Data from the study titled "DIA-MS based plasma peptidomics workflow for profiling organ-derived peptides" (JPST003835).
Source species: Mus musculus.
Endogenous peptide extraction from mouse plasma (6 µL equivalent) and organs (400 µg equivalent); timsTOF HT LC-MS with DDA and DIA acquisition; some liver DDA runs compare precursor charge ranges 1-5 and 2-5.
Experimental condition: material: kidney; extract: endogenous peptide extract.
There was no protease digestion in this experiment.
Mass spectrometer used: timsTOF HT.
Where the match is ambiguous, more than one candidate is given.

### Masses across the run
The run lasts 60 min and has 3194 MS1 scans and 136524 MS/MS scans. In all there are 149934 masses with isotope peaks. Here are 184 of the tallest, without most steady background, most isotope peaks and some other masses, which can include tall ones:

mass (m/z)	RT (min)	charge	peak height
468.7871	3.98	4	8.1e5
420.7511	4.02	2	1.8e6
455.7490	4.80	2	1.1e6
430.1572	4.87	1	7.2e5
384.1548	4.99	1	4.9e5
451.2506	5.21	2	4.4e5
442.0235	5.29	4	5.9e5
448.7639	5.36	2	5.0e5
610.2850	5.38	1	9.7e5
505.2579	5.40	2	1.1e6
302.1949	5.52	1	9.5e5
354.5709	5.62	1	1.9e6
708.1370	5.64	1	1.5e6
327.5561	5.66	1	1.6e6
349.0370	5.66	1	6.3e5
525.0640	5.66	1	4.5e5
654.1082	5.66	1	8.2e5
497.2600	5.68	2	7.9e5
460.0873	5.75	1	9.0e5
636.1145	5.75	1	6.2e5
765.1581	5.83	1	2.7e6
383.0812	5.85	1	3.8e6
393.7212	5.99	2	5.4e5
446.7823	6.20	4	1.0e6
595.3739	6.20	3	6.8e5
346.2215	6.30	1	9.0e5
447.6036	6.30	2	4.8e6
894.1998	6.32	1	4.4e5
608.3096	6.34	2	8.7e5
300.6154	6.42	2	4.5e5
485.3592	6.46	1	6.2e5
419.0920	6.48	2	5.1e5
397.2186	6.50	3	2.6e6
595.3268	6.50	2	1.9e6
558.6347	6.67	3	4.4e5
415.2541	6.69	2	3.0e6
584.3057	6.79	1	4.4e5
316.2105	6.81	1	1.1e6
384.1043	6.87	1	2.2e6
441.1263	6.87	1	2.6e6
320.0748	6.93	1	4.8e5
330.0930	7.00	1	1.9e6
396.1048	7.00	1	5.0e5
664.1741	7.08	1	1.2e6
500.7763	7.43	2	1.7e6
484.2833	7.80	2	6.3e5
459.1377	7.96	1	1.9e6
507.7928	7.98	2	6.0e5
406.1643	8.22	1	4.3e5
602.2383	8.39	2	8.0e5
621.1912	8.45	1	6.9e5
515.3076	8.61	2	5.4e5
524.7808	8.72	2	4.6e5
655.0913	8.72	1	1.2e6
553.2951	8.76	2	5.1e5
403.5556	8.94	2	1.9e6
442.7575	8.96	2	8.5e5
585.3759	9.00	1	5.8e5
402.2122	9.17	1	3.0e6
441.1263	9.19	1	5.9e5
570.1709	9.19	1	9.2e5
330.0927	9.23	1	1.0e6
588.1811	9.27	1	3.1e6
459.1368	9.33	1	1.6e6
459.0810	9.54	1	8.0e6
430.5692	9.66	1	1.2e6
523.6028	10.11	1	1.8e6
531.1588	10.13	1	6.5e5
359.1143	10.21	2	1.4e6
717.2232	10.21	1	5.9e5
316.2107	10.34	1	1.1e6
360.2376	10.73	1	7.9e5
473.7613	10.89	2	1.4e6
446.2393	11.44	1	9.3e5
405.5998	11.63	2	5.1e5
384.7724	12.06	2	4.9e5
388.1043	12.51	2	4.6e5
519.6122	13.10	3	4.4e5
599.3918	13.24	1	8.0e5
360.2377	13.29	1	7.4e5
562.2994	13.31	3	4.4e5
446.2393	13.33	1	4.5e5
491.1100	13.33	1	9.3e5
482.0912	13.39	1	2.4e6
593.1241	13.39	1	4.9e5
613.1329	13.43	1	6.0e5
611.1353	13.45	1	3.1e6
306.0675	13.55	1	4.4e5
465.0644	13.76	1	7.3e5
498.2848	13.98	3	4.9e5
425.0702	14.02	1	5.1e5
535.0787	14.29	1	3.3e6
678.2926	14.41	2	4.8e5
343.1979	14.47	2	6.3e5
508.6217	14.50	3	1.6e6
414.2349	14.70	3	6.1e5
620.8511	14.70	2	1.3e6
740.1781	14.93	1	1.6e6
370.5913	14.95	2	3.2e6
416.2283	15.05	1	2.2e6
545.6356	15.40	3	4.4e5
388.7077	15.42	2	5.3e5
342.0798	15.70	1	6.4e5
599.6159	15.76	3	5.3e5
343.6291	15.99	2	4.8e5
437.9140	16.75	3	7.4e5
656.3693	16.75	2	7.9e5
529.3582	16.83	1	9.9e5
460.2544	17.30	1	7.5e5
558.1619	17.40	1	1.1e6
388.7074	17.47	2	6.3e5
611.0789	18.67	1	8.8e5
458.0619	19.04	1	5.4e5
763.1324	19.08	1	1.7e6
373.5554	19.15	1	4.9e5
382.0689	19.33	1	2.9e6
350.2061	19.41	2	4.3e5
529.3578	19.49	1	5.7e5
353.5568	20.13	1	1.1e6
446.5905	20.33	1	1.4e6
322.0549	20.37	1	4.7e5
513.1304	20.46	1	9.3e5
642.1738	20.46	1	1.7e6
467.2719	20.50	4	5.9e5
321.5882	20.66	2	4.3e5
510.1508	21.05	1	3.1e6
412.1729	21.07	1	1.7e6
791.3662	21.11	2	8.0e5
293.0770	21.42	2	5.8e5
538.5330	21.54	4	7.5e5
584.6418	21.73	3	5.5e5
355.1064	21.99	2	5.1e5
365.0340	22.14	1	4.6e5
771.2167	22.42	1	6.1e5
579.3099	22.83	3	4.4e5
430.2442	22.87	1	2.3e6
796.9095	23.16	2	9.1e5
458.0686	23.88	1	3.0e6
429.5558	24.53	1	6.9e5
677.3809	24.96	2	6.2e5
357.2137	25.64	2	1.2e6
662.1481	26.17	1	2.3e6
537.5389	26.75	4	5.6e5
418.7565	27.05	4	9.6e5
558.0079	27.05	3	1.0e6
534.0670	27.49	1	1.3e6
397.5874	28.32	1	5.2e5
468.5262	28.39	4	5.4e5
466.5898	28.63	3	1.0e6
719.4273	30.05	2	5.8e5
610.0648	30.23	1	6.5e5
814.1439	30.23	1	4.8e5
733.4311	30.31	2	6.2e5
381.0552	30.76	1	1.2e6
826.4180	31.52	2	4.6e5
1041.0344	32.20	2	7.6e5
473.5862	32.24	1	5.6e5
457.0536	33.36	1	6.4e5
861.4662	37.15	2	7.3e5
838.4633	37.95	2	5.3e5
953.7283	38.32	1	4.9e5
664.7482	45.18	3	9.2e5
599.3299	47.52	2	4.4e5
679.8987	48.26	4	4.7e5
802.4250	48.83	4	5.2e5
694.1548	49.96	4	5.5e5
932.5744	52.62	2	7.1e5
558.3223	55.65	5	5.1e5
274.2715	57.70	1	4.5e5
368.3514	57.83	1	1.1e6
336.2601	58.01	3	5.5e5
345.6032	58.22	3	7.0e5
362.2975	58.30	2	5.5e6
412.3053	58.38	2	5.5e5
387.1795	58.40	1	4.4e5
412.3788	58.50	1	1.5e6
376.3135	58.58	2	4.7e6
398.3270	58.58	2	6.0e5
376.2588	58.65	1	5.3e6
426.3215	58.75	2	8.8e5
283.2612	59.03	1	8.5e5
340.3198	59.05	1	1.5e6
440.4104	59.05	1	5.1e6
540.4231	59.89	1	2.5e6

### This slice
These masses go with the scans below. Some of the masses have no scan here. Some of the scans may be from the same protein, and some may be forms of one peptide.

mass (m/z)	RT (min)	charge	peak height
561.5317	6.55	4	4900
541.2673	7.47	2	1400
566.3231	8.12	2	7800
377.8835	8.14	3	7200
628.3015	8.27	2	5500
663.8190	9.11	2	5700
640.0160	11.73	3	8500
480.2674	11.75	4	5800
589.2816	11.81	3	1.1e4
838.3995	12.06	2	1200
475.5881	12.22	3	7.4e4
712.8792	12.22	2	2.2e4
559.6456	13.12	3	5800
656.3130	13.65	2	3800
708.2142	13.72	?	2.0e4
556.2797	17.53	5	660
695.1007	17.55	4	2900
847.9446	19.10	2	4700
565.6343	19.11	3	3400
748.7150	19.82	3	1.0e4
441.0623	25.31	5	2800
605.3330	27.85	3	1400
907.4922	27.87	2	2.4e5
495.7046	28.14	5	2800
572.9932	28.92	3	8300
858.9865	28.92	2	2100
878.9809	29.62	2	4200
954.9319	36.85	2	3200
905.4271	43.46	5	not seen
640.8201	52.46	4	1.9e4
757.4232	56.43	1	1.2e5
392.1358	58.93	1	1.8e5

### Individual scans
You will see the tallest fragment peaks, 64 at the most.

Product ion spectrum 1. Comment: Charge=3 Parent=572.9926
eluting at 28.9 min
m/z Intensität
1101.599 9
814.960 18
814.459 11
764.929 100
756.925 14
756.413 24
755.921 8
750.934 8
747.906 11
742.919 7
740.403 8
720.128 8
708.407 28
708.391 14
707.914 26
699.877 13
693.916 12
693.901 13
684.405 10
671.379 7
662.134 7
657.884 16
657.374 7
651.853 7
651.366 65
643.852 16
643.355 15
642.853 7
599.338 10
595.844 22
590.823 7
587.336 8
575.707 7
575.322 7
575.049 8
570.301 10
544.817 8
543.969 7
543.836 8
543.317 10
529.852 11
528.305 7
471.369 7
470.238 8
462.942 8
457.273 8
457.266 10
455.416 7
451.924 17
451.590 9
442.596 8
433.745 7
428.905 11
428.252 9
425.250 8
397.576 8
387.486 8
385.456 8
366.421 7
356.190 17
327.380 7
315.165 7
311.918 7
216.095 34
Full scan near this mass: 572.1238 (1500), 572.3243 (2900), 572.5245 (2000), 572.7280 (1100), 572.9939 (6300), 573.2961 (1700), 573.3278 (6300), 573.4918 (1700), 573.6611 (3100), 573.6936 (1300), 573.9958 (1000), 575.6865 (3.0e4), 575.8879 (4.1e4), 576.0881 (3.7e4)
Identified fragments: b2 +SQ at 216.10, b3 +V at 315.17, b4 +I at 428.25, b6 +KD at 671.38, b10++ at 587.34, b11++ +Q at 651.37, b12++ +I at 707.91, b13++ +N at 764.93, b14++ +V at 814.46, y13-NH3++ at 742.92, b11-NH3++ at 642.85, b13-H2O++ at 755.92, b13-NH3++ at 756.41, internal NQIN at 470.24, b14++ iso1 at 814.96
Peptide candidates:
  SQVIKDKLFNQINVA (confidence 99%)
Source protein: COP9 signalosome complex subunit 5 (Cops5, O35864)

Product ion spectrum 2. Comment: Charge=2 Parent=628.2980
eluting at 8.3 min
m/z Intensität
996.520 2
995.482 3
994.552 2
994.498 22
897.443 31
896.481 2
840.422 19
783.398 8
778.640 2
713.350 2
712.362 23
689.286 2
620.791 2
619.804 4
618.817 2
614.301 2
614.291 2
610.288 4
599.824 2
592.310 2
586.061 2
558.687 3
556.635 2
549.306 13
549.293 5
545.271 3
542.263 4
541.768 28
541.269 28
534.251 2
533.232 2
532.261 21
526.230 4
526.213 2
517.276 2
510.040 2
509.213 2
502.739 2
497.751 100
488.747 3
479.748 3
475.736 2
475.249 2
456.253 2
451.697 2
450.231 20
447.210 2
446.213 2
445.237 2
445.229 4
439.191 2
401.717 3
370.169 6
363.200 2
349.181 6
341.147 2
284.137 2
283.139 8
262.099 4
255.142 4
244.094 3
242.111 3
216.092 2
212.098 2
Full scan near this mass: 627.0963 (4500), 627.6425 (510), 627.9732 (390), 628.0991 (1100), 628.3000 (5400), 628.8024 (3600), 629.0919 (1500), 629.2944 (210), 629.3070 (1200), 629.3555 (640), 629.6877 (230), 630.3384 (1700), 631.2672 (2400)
Identified fragments: y3 +RSS at 349.18, y4 +T at 450.23, y5 +V at 549.29, y6 +Y at 712.36, y7 +A at 783.40, y8 +G at 840.42, y9 +G at 897.44, y10 +P at 994.50, y10++ at 497.75, y11++ +S at 541.27, b11++ at 532.26, y10-H2O++ at 488.75, b3-H2O at 244.09, b4-H2O at 341.15, b7-H2O at 526.23, b8-H2O at 689.29, internal PGGA at 283.14, internal PGGAYV at 545.27, y11++ iso1 at 541.77
Peptide candidates:
  SSSPGGAYVTRSS (confidence 99%)
Source protein: Vimentin (Vim, P20152)

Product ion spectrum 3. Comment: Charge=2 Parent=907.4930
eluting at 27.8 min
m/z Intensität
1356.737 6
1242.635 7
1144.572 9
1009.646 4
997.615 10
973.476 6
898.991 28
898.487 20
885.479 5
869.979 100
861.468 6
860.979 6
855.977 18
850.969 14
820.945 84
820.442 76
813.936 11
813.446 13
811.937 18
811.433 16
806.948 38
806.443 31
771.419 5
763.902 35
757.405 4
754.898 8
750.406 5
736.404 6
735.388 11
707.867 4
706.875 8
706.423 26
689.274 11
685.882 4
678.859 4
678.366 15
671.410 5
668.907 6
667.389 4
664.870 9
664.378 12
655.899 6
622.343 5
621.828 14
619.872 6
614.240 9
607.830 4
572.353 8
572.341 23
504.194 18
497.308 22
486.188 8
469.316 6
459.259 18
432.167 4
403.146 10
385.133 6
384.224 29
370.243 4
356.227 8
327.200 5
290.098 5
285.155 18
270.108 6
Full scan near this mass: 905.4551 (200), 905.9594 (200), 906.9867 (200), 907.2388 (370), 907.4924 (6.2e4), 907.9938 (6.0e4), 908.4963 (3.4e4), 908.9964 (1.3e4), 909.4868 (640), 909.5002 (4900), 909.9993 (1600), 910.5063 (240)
Identified fragments: y6 at 459.26, y7 +I at 572.34, y8 +V at 671.41, y11 +RVA at 997.62, y14++ +QGK at 655.90, y15++ +T at 706.42, y18++ +SSD at 850.97, b4 at 403.15, b5 +T at 504.19, b7 +QG at 689.27, b9 +KR at 973.48, b12 +VAV at 1242.64, b12++ at 621.83, b13++ +I at 678.37, b14++ +G at 706.88, b15++ +G at 735.39, b16++ +G at 763.90, b17++ +L at 820.44, b18++ +V at 869.98, b3-H2O at 270.11, b4-H2O at 385.13, b5-H2O at 486.19, b6-H2O at 614.24, b16-H2O++ at 754.90, b17-H2O++ at 811.43, b17-NH3++ at 811.94, b18-H2O++ at 860.98, b18-NH3++ at 861.47, precursor-H2O++ at 898.49, internal IGGG at 285.16, internal SSD at 290.10, b17++ iso1 at 820.95, precursor-H2O++ iso1 at 898.99
Peptide candidates:
  (+42.01)-ASSDTQGKRVAVIGGGLVG (confidence 99%)
Source protein: Kynurenine 3-monooxygenase (Kmo, Q91WN4)

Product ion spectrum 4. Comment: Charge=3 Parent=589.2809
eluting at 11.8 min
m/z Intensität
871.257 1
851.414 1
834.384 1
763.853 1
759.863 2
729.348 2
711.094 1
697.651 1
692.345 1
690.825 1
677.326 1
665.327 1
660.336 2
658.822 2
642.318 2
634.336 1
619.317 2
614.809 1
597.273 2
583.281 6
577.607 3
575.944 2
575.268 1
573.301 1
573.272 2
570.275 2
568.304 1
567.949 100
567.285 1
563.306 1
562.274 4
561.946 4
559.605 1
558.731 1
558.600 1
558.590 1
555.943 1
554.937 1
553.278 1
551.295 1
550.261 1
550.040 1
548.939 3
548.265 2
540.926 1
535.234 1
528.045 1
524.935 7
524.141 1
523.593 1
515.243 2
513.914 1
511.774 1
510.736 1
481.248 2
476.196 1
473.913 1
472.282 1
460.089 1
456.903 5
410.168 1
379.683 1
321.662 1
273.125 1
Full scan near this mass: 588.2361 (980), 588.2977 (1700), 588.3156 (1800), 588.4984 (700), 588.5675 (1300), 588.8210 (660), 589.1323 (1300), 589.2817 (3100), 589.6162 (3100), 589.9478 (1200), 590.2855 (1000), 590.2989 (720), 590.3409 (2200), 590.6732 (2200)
Identified fragments: y10++ at 597.27, b5 at 573.30, b6 +S at 660.34, b8 +SS at 834.38, y5-NH3 at 665.33, y13-NH3++ at 759.86, b6-H2O at 642.32, b6-H2O++ at 321.66, b7-H2O at 729.35, b13-NH3++ at 763.85, precursor-CH4SO+++ at 567.95, precursor-H2O+++ at 583.28
Peptide candidates:
  (+42.01)-STRSVSSSSYRRM(+15.99)FG (confidence 60%)
Source protein: Vimentin (Vim, P20152), if the peptide is right

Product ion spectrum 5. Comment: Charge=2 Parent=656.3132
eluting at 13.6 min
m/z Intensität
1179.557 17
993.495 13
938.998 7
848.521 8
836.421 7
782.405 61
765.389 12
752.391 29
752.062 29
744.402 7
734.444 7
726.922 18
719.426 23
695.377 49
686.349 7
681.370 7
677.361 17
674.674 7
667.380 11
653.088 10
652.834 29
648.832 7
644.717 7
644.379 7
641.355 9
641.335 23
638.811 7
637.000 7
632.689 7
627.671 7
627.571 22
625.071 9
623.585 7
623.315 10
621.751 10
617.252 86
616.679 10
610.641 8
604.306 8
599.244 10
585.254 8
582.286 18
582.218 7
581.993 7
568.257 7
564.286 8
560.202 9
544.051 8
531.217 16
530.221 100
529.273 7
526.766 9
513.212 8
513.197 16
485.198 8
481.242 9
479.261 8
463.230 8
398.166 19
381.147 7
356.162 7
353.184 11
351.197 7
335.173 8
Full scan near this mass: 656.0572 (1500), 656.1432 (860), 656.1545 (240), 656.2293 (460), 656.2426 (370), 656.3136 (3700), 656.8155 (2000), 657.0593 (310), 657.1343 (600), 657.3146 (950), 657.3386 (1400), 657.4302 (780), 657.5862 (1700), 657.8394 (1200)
Identified fragments: y5 at 530.22, y6 +S at 617.25, b4 at 353.18, b5 +Q at 481.24, b6 +T at 582.29, b7 +L at 695.38, b8 +S at 782.41, b10 +PN at 993.50, b12 +GE at 1179.56, y5-NH3 at 513.20, y6-H2O at 599.24, b4-H2O at 335.17, b5-H2O at 463.23, b6-H2O at 564.29, b7-H2O at 677.36, b8-NH3 at 765.39, a7 at 667.38, internal PNGE at 398.17
Peptide candidates:
  PGPTQTLSPNGEN (confidence 99%)
Source protein: Microtubule-associated protein RP/EB family member 2 (Mapre2, Q8R001)

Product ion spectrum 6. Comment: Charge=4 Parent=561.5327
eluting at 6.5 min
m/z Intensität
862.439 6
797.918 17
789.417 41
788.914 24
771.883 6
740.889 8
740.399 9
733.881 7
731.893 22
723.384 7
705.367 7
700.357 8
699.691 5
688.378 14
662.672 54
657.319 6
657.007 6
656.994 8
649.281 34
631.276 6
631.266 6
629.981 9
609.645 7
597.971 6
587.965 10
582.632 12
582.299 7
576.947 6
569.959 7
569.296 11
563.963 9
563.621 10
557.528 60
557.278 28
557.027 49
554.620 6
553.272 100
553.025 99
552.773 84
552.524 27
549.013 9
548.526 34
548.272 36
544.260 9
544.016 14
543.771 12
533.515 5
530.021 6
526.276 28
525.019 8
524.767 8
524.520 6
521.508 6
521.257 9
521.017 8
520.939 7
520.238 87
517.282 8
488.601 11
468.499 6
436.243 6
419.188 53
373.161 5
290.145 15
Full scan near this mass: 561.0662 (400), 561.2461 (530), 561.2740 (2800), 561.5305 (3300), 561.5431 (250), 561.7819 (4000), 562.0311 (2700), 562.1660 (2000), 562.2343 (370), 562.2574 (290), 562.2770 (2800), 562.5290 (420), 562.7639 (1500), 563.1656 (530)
Identified fragments: y2 +RD at 290.15, y3 +E at 419.19, y4 +T at 520.24, y5 +E at 649.28, y17+++ at 662.67, y18+++ +Q at 705.37, b13++ at 740.89, b14++ +N at 797.92, b15++ +E at 862.44, y5-H2O at 631.27, y6-H2O++ at 373.16, b12-H2O++ at 688.38, b13-H2O++ at 731.89, b14-H2O++ at 788.91, b14-NH3++ at 789.42, precursor-H2O++++ at 557.03, precursor-NH3++++ at 557.28, precursor-NH3++++ iso1 at 557.53
Peptide candidates:
  EQVEKLRRPEGASNETERD (confidence 90%)
Source protein: Peroxisomal membrane protein PEX14 (Pex14, Q9R0A0)

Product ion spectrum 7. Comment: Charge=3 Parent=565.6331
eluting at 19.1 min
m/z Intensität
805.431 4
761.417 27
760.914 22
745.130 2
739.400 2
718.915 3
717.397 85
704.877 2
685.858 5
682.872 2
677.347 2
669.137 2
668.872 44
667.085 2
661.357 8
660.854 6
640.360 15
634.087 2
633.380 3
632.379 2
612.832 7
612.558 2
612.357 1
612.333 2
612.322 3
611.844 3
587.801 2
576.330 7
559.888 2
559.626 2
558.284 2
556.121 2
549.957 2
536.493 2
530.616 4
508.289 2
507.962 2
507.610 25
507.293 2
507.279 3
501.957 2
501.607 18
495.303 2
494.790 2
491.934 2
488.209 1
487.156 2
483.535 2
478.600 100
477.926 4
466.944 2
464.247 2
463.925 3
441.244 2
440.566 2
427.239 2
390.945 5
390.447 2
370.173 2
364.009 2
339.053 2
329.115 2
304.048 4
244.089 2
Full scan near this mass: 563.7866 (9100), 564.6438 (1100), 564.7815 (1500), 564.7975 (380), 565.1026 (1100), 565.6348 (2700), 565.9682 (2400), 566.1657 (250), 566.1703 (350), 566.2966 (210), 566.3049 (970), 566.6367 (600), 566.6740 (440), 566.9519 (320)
Identified fragments: y6 at 632.38, y10++ at 576.33, y11++ +A at 611.84, y12++ +G at 640.36, y13++ +G at 668.87, y14++ +P at 717.40, y14+++ at 478.60, y15++ +S at 760.91, y15+++ at 507.61, precursor-H2O+++ at 559.63, y15++ iso1 at 761.42
Peptide candidates:
  SSSPGGAYVTRSSAVRL (confidence 99%)
Source protein: Vimentin (Vim, P20152)

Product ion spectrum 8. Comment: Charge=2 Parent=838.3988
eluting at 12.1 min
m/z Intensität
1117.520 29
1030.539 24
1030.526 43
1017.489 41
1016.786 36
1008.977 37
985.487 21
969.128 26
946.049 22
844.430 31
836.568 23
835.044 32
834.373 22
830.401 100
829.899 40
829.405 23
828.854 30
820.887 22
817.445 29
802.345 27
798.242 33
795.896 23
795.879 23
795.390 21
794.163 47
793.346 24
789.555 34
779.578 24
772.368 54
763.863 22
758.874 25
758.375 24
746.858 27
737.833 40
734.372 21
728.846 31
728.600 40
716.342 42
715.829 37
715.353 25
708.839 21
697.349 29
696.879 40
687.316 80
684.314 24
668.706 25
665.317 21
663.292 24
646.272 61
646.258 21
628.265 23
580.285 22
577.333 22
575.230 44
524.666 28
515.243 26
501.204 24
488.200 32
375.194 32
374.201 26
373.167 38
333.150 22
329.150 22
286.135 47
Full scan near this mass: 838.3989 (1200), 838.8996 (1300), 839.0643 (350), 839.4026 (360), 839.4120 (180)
Identified fragments: y4 at 374.20, y8 at 844.43, y10 +SV at 1030.53, b3 +SPT at 286.14, b4 +S at 373.17, b5 +D at 488.20, b6 +S at 575.23, b7 +A at 646.27, b14++ at 687.32, b15++ +G at 715.83, b16++ +L at 772.37, y15-NH3++ at 737.83, b7-H2O at 628.27, b16-NH3++ at 763.86, precursor-H2O++ at 829.41, precursor-NH3++ at 829.90
Peptide candidates:
  SPTSDSASVQRADAGLN (confidence 98%)
Source protein: AN1-type zinc finger protein 5 (Zfand5, O88878)

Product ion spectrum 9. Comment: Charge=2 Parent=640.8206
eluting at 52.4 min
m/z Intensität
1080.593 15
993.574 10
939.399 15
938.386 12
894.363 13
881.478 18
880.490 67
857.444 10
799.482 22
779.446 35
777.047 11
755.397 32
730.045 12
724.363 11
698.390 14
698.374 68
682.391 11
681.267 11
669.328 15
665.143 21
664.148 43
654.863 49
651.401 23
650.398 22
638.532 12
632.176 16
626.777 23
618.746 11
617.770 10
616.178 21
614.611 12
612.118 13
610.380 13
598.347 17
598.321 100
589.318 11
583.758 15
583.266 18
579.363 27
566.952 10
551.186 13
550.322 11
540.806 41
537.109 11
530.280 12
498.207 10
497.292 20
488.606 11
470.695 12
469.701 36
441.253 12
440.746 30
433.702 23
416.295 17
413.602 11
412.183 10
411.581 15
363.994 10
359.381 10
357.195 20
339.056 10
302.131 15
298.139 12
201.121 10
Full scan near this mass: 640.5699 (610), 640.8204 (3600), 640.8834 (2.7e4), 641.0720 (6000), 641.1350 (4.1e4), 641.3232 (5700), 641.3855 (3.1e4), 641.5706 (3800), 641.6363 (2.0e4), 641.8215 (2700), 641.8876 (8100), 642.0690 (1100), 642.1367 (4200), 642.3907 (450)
Identified fragments: none made
Peptide candidates: not identified

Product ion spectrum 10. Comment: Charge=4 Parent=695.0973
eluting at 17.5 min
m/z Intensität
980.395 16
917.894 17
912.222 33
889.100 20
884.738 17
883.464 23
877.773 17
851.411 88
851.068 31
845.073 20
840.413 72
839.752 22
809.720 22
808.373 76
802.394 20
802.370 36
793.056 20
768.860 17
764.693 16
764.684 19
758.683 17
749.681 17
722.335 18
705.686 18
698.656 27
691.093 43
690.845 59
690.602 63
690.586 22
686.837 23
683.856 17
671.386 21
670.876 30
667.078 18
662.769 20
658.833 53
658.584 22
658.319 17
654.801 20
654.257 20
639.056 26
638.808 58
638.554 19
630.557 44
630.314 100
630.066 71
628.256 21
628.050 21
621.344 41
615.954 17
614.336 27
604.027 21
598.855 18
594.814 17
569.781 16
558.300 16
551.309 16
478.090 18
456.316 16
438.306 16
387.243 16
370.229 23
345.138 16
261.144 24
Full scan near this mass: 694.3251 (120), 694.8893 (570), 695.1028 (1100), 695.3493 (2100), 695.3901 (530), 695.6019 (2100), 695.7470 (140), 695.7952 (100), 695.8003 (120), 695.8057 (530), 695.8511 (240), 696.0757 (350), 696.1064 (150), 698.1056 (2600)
Identified fragments: y2 +LE at 261.14, y5 +HDD at 628.26, y8 +SQH at 980.40, y11++ +NET at 662.77, y13++ +VI at 768.86, y18+++ at 698.66, y21+++ +TVE at 808.37, y22+++ +K at 851.07, y22++++ at 638.55, b4 at 456.32, b11++ at 621.34, b12++ +V at 670.88, b22+++ at 839.75, y11-NH3++ at 654.26, b4-H2O at 438.31, precursor-H2O++++ at 690.60, precursor-NH3++++ at 690.85, internal NET at 345.14, precursor-NH3++++ iso1 at 691.09
Peptide candidates:
  LIKTVETRDGQVINETSQHHDDLE (confidence 90%)
Source protein: Vimentin (Vim, P20152)

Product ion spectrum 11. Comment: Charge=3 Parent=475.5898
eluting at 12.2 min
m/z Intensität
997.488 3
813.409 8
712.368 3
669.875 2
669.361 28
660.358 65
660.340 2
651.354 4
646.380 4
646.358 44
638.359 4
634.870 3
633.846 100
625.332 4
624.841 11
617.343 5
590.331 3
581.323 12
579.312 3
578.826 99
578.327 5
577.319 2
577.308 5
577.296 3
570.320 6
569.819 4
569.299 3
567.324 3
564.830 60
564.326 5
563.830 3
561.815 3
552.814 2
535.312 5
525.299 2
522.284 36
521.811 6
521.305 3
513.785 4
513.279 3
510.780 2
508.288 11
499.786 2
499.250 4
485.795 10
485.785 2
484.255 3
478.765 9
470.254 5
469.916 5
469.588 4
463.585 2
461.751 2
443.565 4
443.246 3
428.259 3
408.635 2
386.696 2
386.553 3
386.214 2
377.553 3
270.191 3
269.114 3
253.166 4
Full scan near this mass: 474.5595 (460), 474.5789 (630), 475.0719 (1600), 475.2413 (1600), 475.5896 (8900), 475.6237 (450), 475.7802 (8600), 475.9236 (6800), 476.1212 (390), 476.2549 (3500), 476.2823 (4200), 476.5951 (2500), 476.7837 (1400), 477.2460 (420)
Identified fragments: y2 +YS at 269.11, y5 +RSL at 625.33, y6 +S at 712.37, y7 +T at 813.41, y9 +PS at 997.49, y9++ at 499.25, y10++ +R at 577.30, y11++ +L at 633.85, y12++ +A at 669.36, b4 at 428.26, b9++ at 478.77, b10++ +S at 522.28, b11++ +L at 578.83, b12++ +Y at 660.36, y11-H2O++ at 624.84, b5-NH3 at 508.29, b9-NH3++ at 470.25, b10-H2O++ at 513.28, b11-H2O++ at 569.82, b11-NH3++ at 570.32, b12-H2O++ at 651.35, precursor-H2O+++ at 469.59, precursor-NH3+++ at 469.92, internal LR at 270.19
Peptide candidates:
  SALRPSTSRSLYS (confidence 99%)
Source protein: Vimentin (Vim, P20152)

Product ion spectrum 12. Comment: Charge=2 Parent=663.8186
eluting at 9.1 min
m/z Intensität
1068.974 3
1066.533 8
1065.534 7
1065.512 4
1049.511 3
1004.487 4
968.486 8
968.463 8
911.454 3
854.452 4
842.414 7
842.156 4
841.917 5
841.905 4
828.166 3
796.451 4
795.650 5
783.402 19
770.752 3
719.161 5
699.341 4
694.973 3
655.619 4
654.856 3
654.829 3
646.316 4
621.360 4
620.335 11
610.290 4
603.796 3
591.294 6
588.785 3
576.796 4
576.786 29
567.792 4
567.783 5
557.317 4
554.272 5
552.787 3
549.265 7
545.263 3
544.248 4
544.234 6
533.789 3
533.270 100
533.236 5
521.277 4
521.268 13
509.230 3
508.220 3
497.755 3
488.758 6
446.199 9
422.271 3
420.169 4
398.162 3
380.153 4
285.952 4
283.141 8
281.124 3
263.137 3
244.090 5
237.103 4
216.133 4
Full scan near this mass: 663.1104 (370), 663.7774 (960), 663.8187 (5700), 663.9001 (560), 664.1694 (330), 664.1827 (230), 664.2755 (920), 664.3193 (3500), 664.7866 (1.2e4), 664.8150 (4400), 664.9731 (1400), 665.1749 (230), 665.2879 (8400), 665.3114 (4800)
Against scan 2, this peptide measures about 71.04 Da heavier. Shifted by that mass: that scan's y4 to 521.27 (y5 here), y5 to 620.34 (y6 here), y6 to 783.40 (y7 here), y8 to 911.45 (y9 here), y9 to 968.49 (y10 here).
Identified fragments: y5 at 521.27, y6 +V at 620.34, y7 +Y at 783.40, y9 +GA at 911.45, y10 +G at 968.49, y11 +P at 1065.53, y11++ at 533.27, y12++ +S at 576.79, b7 at 544.23, y12-H2O++ at 567.78, b3-H2O at 244.09, b5-H2O at 398.16, b13-H2O++ at 610.29, internal YV at 263.14, internal PGGA at 283.14, y11 iso1 at 1066.53
Peptide candidates:
  SSSPGGAYVTRSSA (confidence 99%)
Source protein: Vimentin (Vim, P20152)

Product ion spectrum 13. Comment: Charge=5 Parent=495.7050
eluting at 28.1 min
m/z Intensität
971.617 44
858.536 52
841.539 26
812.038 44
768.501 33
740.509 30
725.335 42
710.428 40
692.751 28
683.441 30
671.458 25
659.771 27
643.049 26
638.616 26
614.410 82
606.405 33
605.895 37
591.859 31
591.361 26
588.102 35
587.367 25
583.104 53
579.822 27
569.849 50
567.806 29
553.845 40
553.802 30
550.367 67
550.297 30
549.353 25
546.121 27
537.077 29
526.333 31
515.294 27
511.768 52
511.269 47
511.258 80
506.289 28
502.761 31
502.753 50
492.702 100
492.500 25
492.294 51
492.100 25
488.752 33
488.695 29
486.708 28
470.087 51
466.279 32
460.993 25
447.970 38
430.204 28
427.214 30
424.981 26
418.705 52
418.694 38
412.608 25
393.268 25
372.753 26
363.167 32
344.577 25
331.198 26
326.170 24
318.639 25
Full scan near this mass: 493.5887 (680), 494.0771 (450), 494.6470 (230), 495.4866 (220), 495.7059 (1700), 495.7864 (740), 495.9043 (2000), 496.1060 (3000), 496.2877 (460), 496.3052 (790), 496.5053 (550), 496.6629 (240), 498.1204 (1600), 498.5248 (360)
Identified fragments: y7 at 858.54, y8 +I at 971.62, y9++ +K at 550.37, y10++ +K at 614.41, b5 at 511.26, b8++ +RAD at 427.21, b11++ +PAL at 567.81, y10-NH3++ at 605.90, b8-NH3++ at 418.71, b10-NH3++ at 502.75, precursor-H2O^5 at 492.10, precursor-NH3^5 at 492.29, internal SRAD at 430.20, precursor-NH3^5 iso1 at 492.50
Peptide candidates:
  KASHSRADPALIKKILERKLSL (confidence 90%)
Source protein: Glutamyl-tRNA(Gln) amidotransferase subunit B, mitochondrial (Gatb, Q99JT1)

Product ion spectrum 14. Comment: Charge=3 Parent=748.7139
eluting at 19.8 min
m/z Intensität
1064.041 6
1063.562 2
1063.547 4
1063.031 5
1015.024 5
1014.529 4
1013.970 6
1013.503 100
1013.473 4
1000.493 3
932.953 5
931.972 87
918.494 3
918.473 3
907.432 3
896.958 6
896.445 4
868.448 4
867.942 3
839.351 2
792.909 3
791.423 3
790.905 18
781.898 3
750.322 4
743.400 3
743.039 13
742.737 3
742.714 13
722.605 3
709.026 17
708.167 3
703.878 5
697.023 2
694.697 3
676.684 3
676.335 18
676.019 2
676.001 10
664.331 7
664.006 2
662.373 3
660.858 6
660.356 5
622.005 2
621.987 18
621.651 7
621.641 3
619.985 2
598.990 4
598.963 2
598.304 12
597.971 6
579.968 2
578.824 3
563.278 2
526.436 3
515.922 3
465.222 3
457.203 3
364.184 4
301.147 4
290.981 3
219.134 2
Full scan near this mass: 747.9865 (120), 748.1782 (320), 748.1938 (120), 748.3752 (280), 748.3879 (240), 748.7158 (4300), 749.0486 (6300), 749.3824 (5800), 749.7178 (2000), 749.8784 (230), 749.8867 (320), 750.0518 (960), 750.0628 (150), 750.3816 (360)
Against scan 11, the neutral mass is about 819.37 Da heavier. The peaks in common include that scan's b11++ and b12++. Shifted by that mass, divided by the ion's charge: scan 11's b10++ to 931.97 (b19++ here).
Identified fragments: y2 +VT at 219.13, y7 at 664.33, b11++ at 578.82, b12++ +Y at 660.36, b13++ +S at 703.88, b15++ +SS at 790.91, b17++ +PG at 867.94, b18++ +G at 896.45, b19++ +A at 931.97, b20++ +Y at 1013.50, b21++ +V at 1063.03, y3-H2O at 364.18, b15-H2O++ at 781.90, precursor-H2O+++ at 742.71, precursor-NH3+++ at 743.04, b12++ iso1 at 660.86, b17++ iso1 at 868.45
Peptide candidates:
  SALRPSTSRSLYSSSPGGAYVT (confidence 90%)
Source protein: Vimentin (Vim, P20152)

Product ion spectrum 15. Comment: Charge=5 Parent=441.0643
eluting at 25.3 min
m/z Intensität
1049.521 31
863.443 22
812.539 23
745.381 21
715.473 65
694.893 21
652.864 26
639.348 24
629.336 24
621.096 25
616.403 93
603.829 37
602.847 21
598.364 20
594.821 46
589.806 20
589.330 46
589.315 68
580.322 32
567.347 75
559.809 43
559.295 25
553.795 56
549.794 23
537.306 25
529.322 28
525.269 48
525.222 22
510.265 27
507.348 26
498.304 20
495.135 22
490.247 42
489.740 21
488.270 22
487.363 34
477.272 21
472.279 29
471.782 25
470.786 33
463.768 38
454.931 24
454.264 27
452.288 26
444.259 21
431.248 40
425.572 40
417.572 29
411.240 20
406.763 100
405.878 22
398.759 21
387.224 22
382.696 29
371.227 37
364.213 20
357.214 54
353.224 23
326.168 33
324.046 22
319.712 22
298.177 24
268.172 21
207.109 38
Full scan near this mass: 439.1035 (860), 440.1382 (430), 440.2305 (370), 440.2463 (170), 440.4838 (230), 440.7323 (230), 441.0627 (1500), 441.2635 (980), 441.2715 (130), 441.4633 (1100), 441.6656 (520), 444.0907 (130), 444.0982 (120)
Identified fragments: y4 at 487.36, y5 +E at 616.40, y6 +V at 715.47, y7 +P at 812.54, y7++ at 406.76, b9 at 1049.52, b9++ at 525.27, b10++ +K at 589.32, internal VEK at 357.21
Peptide candidates:
  ASFKRMNVDKVIPVEKLVK (confidence 90%)
Source protein: Microtubule-associated protein RP/EB family member 2 (Mapre2, Q8R001)

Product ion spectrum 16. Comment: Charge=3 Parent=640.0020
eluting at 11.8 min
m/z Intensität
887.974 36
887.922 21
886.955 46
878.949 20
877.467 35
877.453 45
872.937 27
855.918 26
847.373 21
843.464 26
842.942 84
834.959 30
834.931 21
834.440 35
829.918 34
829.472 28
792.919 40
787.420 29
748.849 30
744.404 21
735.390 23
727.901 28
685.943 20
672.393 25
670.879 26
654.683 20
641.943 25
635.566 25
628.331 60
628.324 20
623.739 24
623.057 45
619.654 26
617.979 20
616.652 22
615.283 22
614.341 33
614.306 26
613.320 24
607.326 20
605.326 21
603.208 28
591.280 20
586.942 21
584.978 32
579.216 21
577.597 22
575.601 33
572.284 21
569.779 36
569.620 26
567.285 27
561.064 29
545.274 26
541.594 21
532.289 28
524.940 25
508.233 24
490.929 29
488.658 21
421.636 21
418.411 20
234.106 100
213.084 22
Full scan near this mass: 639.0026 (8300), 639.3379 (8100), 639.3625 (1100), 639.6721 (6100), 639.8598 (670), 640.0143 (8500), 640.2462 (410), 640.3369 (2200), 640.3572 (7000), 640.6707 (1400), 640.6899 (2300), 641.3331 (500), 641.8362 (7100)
Identified fragments: y2 +SQ at 234.11, b6 at 672.39, b11++ at 614.34, b12++ +I at 670.88, b13++ +N at 727.90, b15++ +ET at 842.94, y11-NH3++ at 615.28, y15-H2O++ at 829.92, b11-H2O++ at 605.33, b15-NH3++ at 834.44, b16-H2O++ at 877.45
Peptide candidates:
  IKTVETRDGQVINETSQ (confidence 90%)
Source protein: Vimentin (Vim, P20152)

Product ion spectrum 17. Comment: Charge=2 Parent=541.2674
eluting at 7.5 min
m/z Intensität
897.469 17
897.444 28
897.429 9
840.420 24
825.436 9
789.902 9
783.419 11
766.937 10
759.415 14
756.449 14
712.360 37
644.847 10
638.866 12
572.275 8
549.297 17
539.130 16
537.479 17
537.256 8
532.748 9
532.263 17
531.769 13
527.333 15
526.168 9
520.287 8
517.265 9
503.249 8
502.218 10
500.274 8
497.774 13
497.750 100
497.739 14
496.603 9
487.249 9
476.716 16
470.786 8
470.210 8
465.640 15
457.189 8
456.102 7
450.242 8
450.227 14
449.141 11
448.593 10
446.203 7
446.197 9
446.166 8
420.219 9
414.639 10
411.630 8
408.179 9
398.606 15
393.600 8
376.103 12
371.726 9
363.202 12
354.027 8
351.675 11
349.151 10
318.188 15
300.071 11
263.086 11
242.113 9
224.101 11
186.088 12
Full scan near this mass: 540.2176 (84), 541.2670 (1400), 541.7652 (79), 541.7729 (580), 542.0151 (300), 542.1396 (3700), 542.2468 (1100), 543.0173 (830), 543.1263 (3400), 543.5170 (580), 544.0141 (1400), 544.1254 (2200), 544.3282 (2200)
Relative to scan 2, this peptide measures about 174.06 Da lighter. Shared peaks include scan 2's y4, y5, y6, y8, y9 and y10++.
Identified fragments: y4 at 450.23, y5 +V at 549.30, y6 +Y at 712.36, y8 +GA at 840.42, y9 +G at 897.44, y10++ +P at 497.75, b3 +SPG at 242.11, b3-H2O at 224.10, precursor-H2O++ at 532.26, precursor-NH3++ at 532.75, internal GGA at 186.09, internal GGAY at 349.15, internal PGGAY at 446.20, internal YVTR at 520.29
Peptide candidates:
  SPGGAYVTRSS (confidence 99%)
Source protein: Vimentin (Vim, P20152)

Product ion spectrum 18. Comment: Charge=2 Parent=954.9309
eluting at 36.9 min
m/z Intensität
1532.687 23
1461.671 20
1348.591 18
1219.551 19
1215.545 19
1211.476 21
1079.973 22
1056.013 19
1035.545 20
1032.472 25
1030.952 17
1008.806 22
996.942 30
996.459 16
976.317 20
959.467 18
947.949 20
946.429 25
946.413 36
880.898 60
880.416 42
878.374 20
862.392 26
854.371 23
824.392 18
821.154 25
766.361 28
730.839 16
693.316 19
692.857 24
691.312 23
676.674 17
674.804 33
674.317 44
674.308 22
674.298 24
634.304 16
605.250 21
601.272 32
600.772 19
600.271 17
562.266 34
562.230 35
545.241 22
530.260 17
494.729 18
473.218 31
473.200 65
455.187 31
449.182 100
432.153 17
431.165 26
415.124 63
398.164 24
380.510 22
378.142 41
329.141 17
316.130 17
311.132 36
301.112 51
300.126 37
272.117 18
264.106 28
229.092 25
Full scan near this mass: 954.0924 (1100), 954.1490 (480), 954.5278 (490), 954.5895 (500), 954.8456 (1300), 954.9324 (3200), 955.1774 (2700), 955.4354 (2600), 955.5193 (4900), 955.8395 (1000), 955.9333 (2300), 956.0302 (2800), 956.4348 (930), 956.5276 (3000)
Identified fragments: y2 +NM at 264.11, y3 +N at 378.14, y4 +A at 449.18, y5 +L at 562.27, y6 +E at 691.31, b4 at 329.14, b6 +SG at 473.20, b11 at 1032.47, b13++ +WE at 674.31, b14++ +L at 730.84, b15++ +A at 766.36, b17++ +NN at 880.42, y4-NH3 at 432.15, y5-NH3 at 545.24, y16-NH3++ at 854.37, b4-H2O at 311.13, b5-H2O at 398.16, b6-H2O at 455.19, b12-H2O++ at 600.77, b12-NH3++ at 601.27, precursor-NH3++ at 946.41, internal TWEL at 530.26, b13++ iso1 at 674.80
Peptide candidates:
  (+42.01)-AASGSGMAQKTWELANNM (confidence 99%)
Source protein: COP9 signalosome complex subunit 5 (Cops5, O35864)

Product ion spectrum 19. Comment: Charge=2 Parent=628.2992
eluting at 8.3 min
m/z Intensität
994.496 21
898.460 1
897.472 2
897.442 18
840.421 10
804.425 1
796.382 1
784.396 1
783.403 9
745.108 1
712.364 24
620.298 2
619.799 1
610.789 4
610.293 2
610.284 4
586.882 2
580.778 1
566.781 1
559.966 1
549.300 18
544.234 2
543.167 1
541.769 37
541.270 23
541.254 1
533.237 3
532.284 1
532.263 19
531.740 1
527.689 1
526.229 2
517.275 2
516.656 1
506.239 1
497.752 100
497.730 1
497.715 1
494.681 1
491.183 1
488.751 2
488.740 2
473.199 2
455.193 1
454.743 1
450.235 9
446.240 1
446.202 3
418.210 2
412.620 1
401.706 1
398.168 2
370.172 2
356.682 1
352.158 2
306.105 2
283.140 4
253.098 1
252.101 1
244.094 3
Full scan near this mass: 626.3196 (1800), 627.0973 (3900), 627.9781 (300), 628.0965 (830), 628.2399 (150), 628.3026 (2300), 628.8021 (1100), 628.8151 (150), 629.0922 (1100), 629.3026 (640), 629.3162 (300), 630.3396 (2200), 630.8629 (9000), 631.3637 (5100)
Same precursor as scan 2 and at about the same time. Shared peaks include scan 2's y5, y6, y7, y8, y9, y10, y10++ and y11++.
Identified fragments: y4 at 450.24, y5 +V at 549.30, y6 +Y at 712.36, y6++ at 356.68, y7 +A at 783.40, y8 +G at 840.42, y9 +G at 897.44, y10 +P at 994.50, y10++ at 497.75, y11++ +S at 541.27, b6 at 473.20, b7 +A at 544.23, b11++ at 532.26, y10-H2O++ at 488.75, b3-H2O at 244.09, b5-H2O at 398.17, b6-H2O at 455.19, b7-H2O at 526.23, internal PGGA at 283.14, internal PGGAY at 446.20
Peptide candidates:
  SSSPGGAYVTRSS (confidence 99%)
Source protein: Vimentin (Vim, P20152)

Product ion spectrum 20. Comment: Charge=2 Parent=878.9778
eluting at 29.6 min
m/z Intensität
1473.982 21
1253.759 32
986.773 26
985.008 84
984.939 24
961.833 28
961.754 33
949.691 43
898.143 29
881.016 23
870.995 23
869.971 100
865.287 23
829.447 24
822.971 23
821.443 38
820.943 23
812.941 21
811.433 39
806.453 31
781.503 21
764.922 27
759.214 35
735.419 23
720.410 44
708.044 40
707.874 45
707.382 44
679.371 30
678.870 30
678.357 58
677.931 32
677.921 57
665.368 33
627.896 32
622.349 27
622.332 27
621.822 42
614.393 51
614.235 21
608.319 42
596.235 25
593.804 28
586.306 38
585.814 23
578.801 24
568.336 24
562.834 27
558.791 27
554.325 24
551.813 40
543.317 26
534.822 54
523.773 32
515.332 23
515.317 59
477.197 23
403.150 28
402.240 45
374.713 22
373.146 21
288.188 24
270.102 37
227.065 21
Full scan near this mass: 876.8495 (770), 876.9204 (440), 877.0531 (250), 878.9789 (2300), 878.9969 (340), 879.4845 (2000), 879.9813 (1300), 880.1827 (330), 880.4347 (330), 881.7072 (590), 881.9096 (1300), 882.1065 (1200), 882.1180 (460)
Relative to scan 3, the neutral mass is about 57.03 Da lighter. The peaks in common include scan 3's b4, b12++ and b13++. Shifted by that mass, divided by the ion's charge: scan 3's y7 to 515.32 (y6 here), y8 to 614.39 (y7 here), y15++ to 677.92 (y14++ here).
Identified fragments: y3 +GLV at 288.19, y5 +GG at 402.24, y6 +I at 515.32, y7 +V at 614.39, y13 at 1253.76, y14++ +T at 677.92, y15++ +D at 735.42, b4 at 403.15, b12++ at 621.82, b13++ +I at 678.36, b6-H2O at 614.24, b17-H2O++ at 811.43, precursor-H2O++ at 869.97
Peptide candidates:
  (+42.01)-ASSDTQGKRVAVIGGGLV (confidence 90%)
Source protein: Kynurenine 3-monooxygenase (Kmo, Q91WN4)

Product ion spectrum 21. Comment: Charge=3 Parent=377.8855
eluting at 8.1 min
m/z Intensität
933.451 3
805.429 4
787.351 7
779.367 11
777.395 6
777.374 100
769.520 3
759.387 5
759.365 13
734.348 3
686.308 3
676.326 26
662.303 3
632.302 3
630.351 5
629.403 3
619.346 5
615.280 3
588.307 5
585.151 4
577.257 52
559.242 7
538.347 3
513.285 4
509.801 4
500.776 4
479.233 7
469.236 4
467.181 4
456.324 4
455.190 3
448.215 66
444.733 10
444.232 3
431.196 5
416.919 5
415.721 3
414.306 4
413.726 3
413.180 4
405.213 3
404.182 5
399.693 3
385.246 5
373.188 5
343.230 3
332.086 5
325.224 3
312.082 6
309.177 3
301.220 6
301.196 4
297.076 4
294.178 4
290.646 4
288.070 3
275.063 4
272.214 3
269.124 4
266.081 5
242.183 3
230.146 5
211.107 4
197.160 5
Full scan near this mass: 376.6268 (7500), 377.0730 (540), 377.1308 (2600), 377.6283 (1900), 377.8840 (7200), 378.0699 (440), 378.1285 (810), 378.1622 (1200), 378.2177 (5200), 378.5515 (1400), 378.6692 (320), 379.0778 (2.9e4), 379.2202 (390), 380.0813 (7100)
Identified fragments: y4 at 448.22, y5 +E at 577.26, y6 +V at 676.33, y7 +T at 777.37, y5-H2O at 559.24, y7-H2O at 759.37, y8-H2O++ at 444.23, y9-H2O++ at 500.78
Peptide candidates:
  LIKTVETRDG (confidence 90%)
Source protein: Vimentin (Vim, P20152)

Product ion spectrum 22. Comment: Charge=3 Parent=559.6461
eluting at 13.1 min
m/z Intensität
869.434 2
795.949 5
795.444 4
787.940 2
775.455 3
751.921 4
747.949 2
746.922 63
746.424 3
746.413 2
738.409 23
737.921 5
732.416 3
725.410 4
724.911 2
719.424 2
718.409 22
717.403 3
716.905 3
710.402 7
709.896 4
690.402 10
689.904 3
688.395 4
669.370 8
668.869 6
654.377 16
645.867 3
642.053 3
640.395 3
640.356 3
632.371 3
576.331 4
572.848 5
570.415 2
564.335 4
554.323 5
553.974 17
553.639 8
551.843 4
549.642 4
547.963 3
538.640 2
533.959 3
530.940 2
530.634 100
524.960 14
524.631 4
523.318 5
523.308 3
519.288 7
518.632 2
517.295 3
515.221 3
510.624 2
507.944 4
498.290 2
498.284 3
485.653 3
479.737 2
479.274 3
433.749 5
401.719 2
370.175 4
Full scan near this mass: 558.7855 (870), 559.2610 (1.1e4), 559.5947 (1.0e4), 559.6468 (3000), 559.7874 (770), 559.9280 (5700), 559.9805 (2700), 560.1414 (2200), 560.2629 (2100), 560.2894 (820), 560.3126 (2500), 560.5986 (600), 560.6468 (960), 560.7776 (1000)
Identified fragments: y9++ at 523.32, y10++ +V at 572.85, y11++ +Y at 654.38, y12++ +A at 689.90, y13++ +G at 718.41, y13+++ at 479.27, y14++ +G at 746.92, y14+++ at 498.28, y15++ +P at 795.44, y15+++ at 530.63, b5 at 370.18, b15++ at 751.92, y10-NH3++ at 564.34, y11-NH3++ at 645.87, y13-NH3++ at 709.90, y14-H2O++ at 737.92, y14-NH3++ at 738.41, b6-H2O at 515.22, b10-H2O++ at 479.74, precursor-H2O+++ at 553.64, precursor-NH3+++ at 553.97, y15++ iso1 at 795.95
Peptide candidates:
  SPGGAYVTRSSAVRLR (confidence 99%)
Source protein: Vimentin (Vim, P20152)

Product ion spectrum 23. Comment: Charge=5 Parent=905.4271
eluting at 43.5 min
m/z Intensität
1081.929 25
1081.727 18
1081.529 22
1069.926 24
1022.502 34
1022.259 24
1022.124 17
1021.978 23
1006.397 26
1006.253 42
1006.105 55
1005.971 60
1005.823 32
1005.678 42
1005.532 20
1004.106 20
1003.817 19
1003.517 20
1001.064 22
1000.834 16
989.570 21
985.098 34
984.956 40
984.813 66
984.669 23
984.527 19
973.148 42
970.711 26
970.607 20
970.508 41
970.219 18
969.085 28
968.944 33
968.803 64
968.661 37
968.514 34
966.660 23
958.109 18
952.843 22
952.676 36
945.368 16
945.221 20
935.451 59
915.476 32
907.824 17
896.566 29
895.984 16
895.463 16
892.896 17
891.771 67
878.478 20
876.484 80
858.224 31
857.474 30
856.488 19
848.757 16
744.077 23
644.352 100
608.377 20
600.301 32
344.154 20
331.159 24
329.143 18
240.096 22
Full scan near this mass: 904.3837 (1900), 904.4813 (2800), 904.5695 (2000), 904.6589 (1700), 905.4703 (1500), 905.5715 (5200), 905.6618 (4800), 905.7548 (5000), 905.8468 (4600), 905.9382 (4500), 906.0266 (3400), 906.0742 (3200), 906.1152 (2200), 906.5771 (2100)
Identified fragments: none made
Peptide candidates: no reliable match

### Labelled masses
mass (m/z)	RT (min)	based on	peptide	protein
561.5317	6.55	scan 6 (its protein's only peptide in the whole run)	EQVEKLRRPEGASNETERD	Pex14 (rests on one peptide)
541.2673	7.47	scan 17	SPGGAYVTRSS	Vim
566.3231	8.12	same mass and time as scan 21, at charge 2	LIKTVETRDG	Vim
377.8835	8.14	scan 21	LIKTVETRDG	Vim
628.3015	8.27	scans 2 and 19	SSSPGGAYVTRSS	Vim
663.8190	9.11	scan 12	SSSPGGAYVTRSSA	Vim
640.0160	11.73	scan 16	IKTVETRDGQVINETSQ	Vim
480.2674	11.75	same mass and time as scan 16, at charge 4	IKTVETRDGQVINETSQ	Vim
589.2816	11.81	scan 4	(+42.01)-STRSVSSSSYRRM(+15.99)FG (uncertain)	Vim, if the peptide is right
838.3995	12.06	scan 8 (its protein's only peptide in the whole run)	SPTSDSASVQRADAGLN	Zfand5 (rests on one peptide)
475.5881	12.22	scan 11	SALRPSTSRSLYS	Vim
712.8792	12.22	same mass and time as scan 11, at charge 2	SALRPSTSRSLYS	Vim
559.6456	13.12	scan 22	SPGGAYVTRSSAVRLR	Vim
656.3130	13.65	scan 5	PGPTQTLSPNGEN	Mapre2
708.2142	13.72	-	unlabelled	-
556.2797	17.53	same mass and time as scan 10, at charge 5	LIKTVETRDGQVINETSQHHDDLE	Vim
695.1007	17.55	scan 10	LIKTVETRDGQVINETSQHHDDLE	Vim
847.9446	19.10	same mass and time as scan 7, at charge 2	SSSPGGAYVTRSSAVRL	Vim
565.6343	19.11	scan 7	SSSPGGAYVTRSSAVRL	Vim
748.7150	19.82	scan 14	SALRPSTSRSLYSSSPGGAYVT	Vim
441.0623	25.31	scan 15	ASFKRMNVDKVIPVEKLVK	Mapre2
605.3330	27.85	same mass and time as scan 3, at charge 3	(+42.01)-ASSDTQGKRVAVIGGGLVG	Kmo
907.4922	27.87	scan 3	(+42.01)-ASSDTQGKRVAVIGGGLVG	Kmo
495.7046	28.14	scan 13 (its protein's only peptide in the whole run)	KASHSRADPALIKKILERKLSL	Gatb (rests on one peptide)
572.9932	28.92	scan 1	SQVIKDKLFNQINVA	Cops5
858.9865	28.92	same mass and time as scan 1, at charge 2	SQVIKDKLFNQINVA	Cops5
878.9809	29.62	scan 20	(+42.01)-ASSDTQGKRVAVIGGGLV	Kmo
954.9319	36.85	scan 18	(+42.01)-AASGSGMAQKTWELANNM	Cops5
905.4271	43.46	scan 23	unlabelled	-
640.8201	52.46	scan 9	unlabelled	-
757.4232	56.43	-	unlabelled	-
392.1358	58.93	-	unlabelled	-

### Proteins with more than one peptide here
- Scans 1 and 18: 2 peptides of COP9 signalosome complex subunit 5 (Cops5, O35864). These scans cover residues 2-19 and 320-334 of its 334 residues.
- Scans 2, 7, 10, 11, 12, 14, 16, 17, 19, 21 and 22: 10 peptides of Vimentin (Vim, P20152). These scans cover residues 42-71 and 443-466 of its 466 residues. Scan 4 may belong here too.
- Scans 3 and 20: 2 peptides of Kynurenine 3-monooxygenase (Kmo, Q91WN4). These scans cover residues 2-20 of its 479 residues.
- Scans 5 and 15: 2 peptides of Microtubule-associated protein RP/EB family member 2 (Mapre2, Q8R001). These scans cover residues 2-14 and 122-140 of its 326 residues.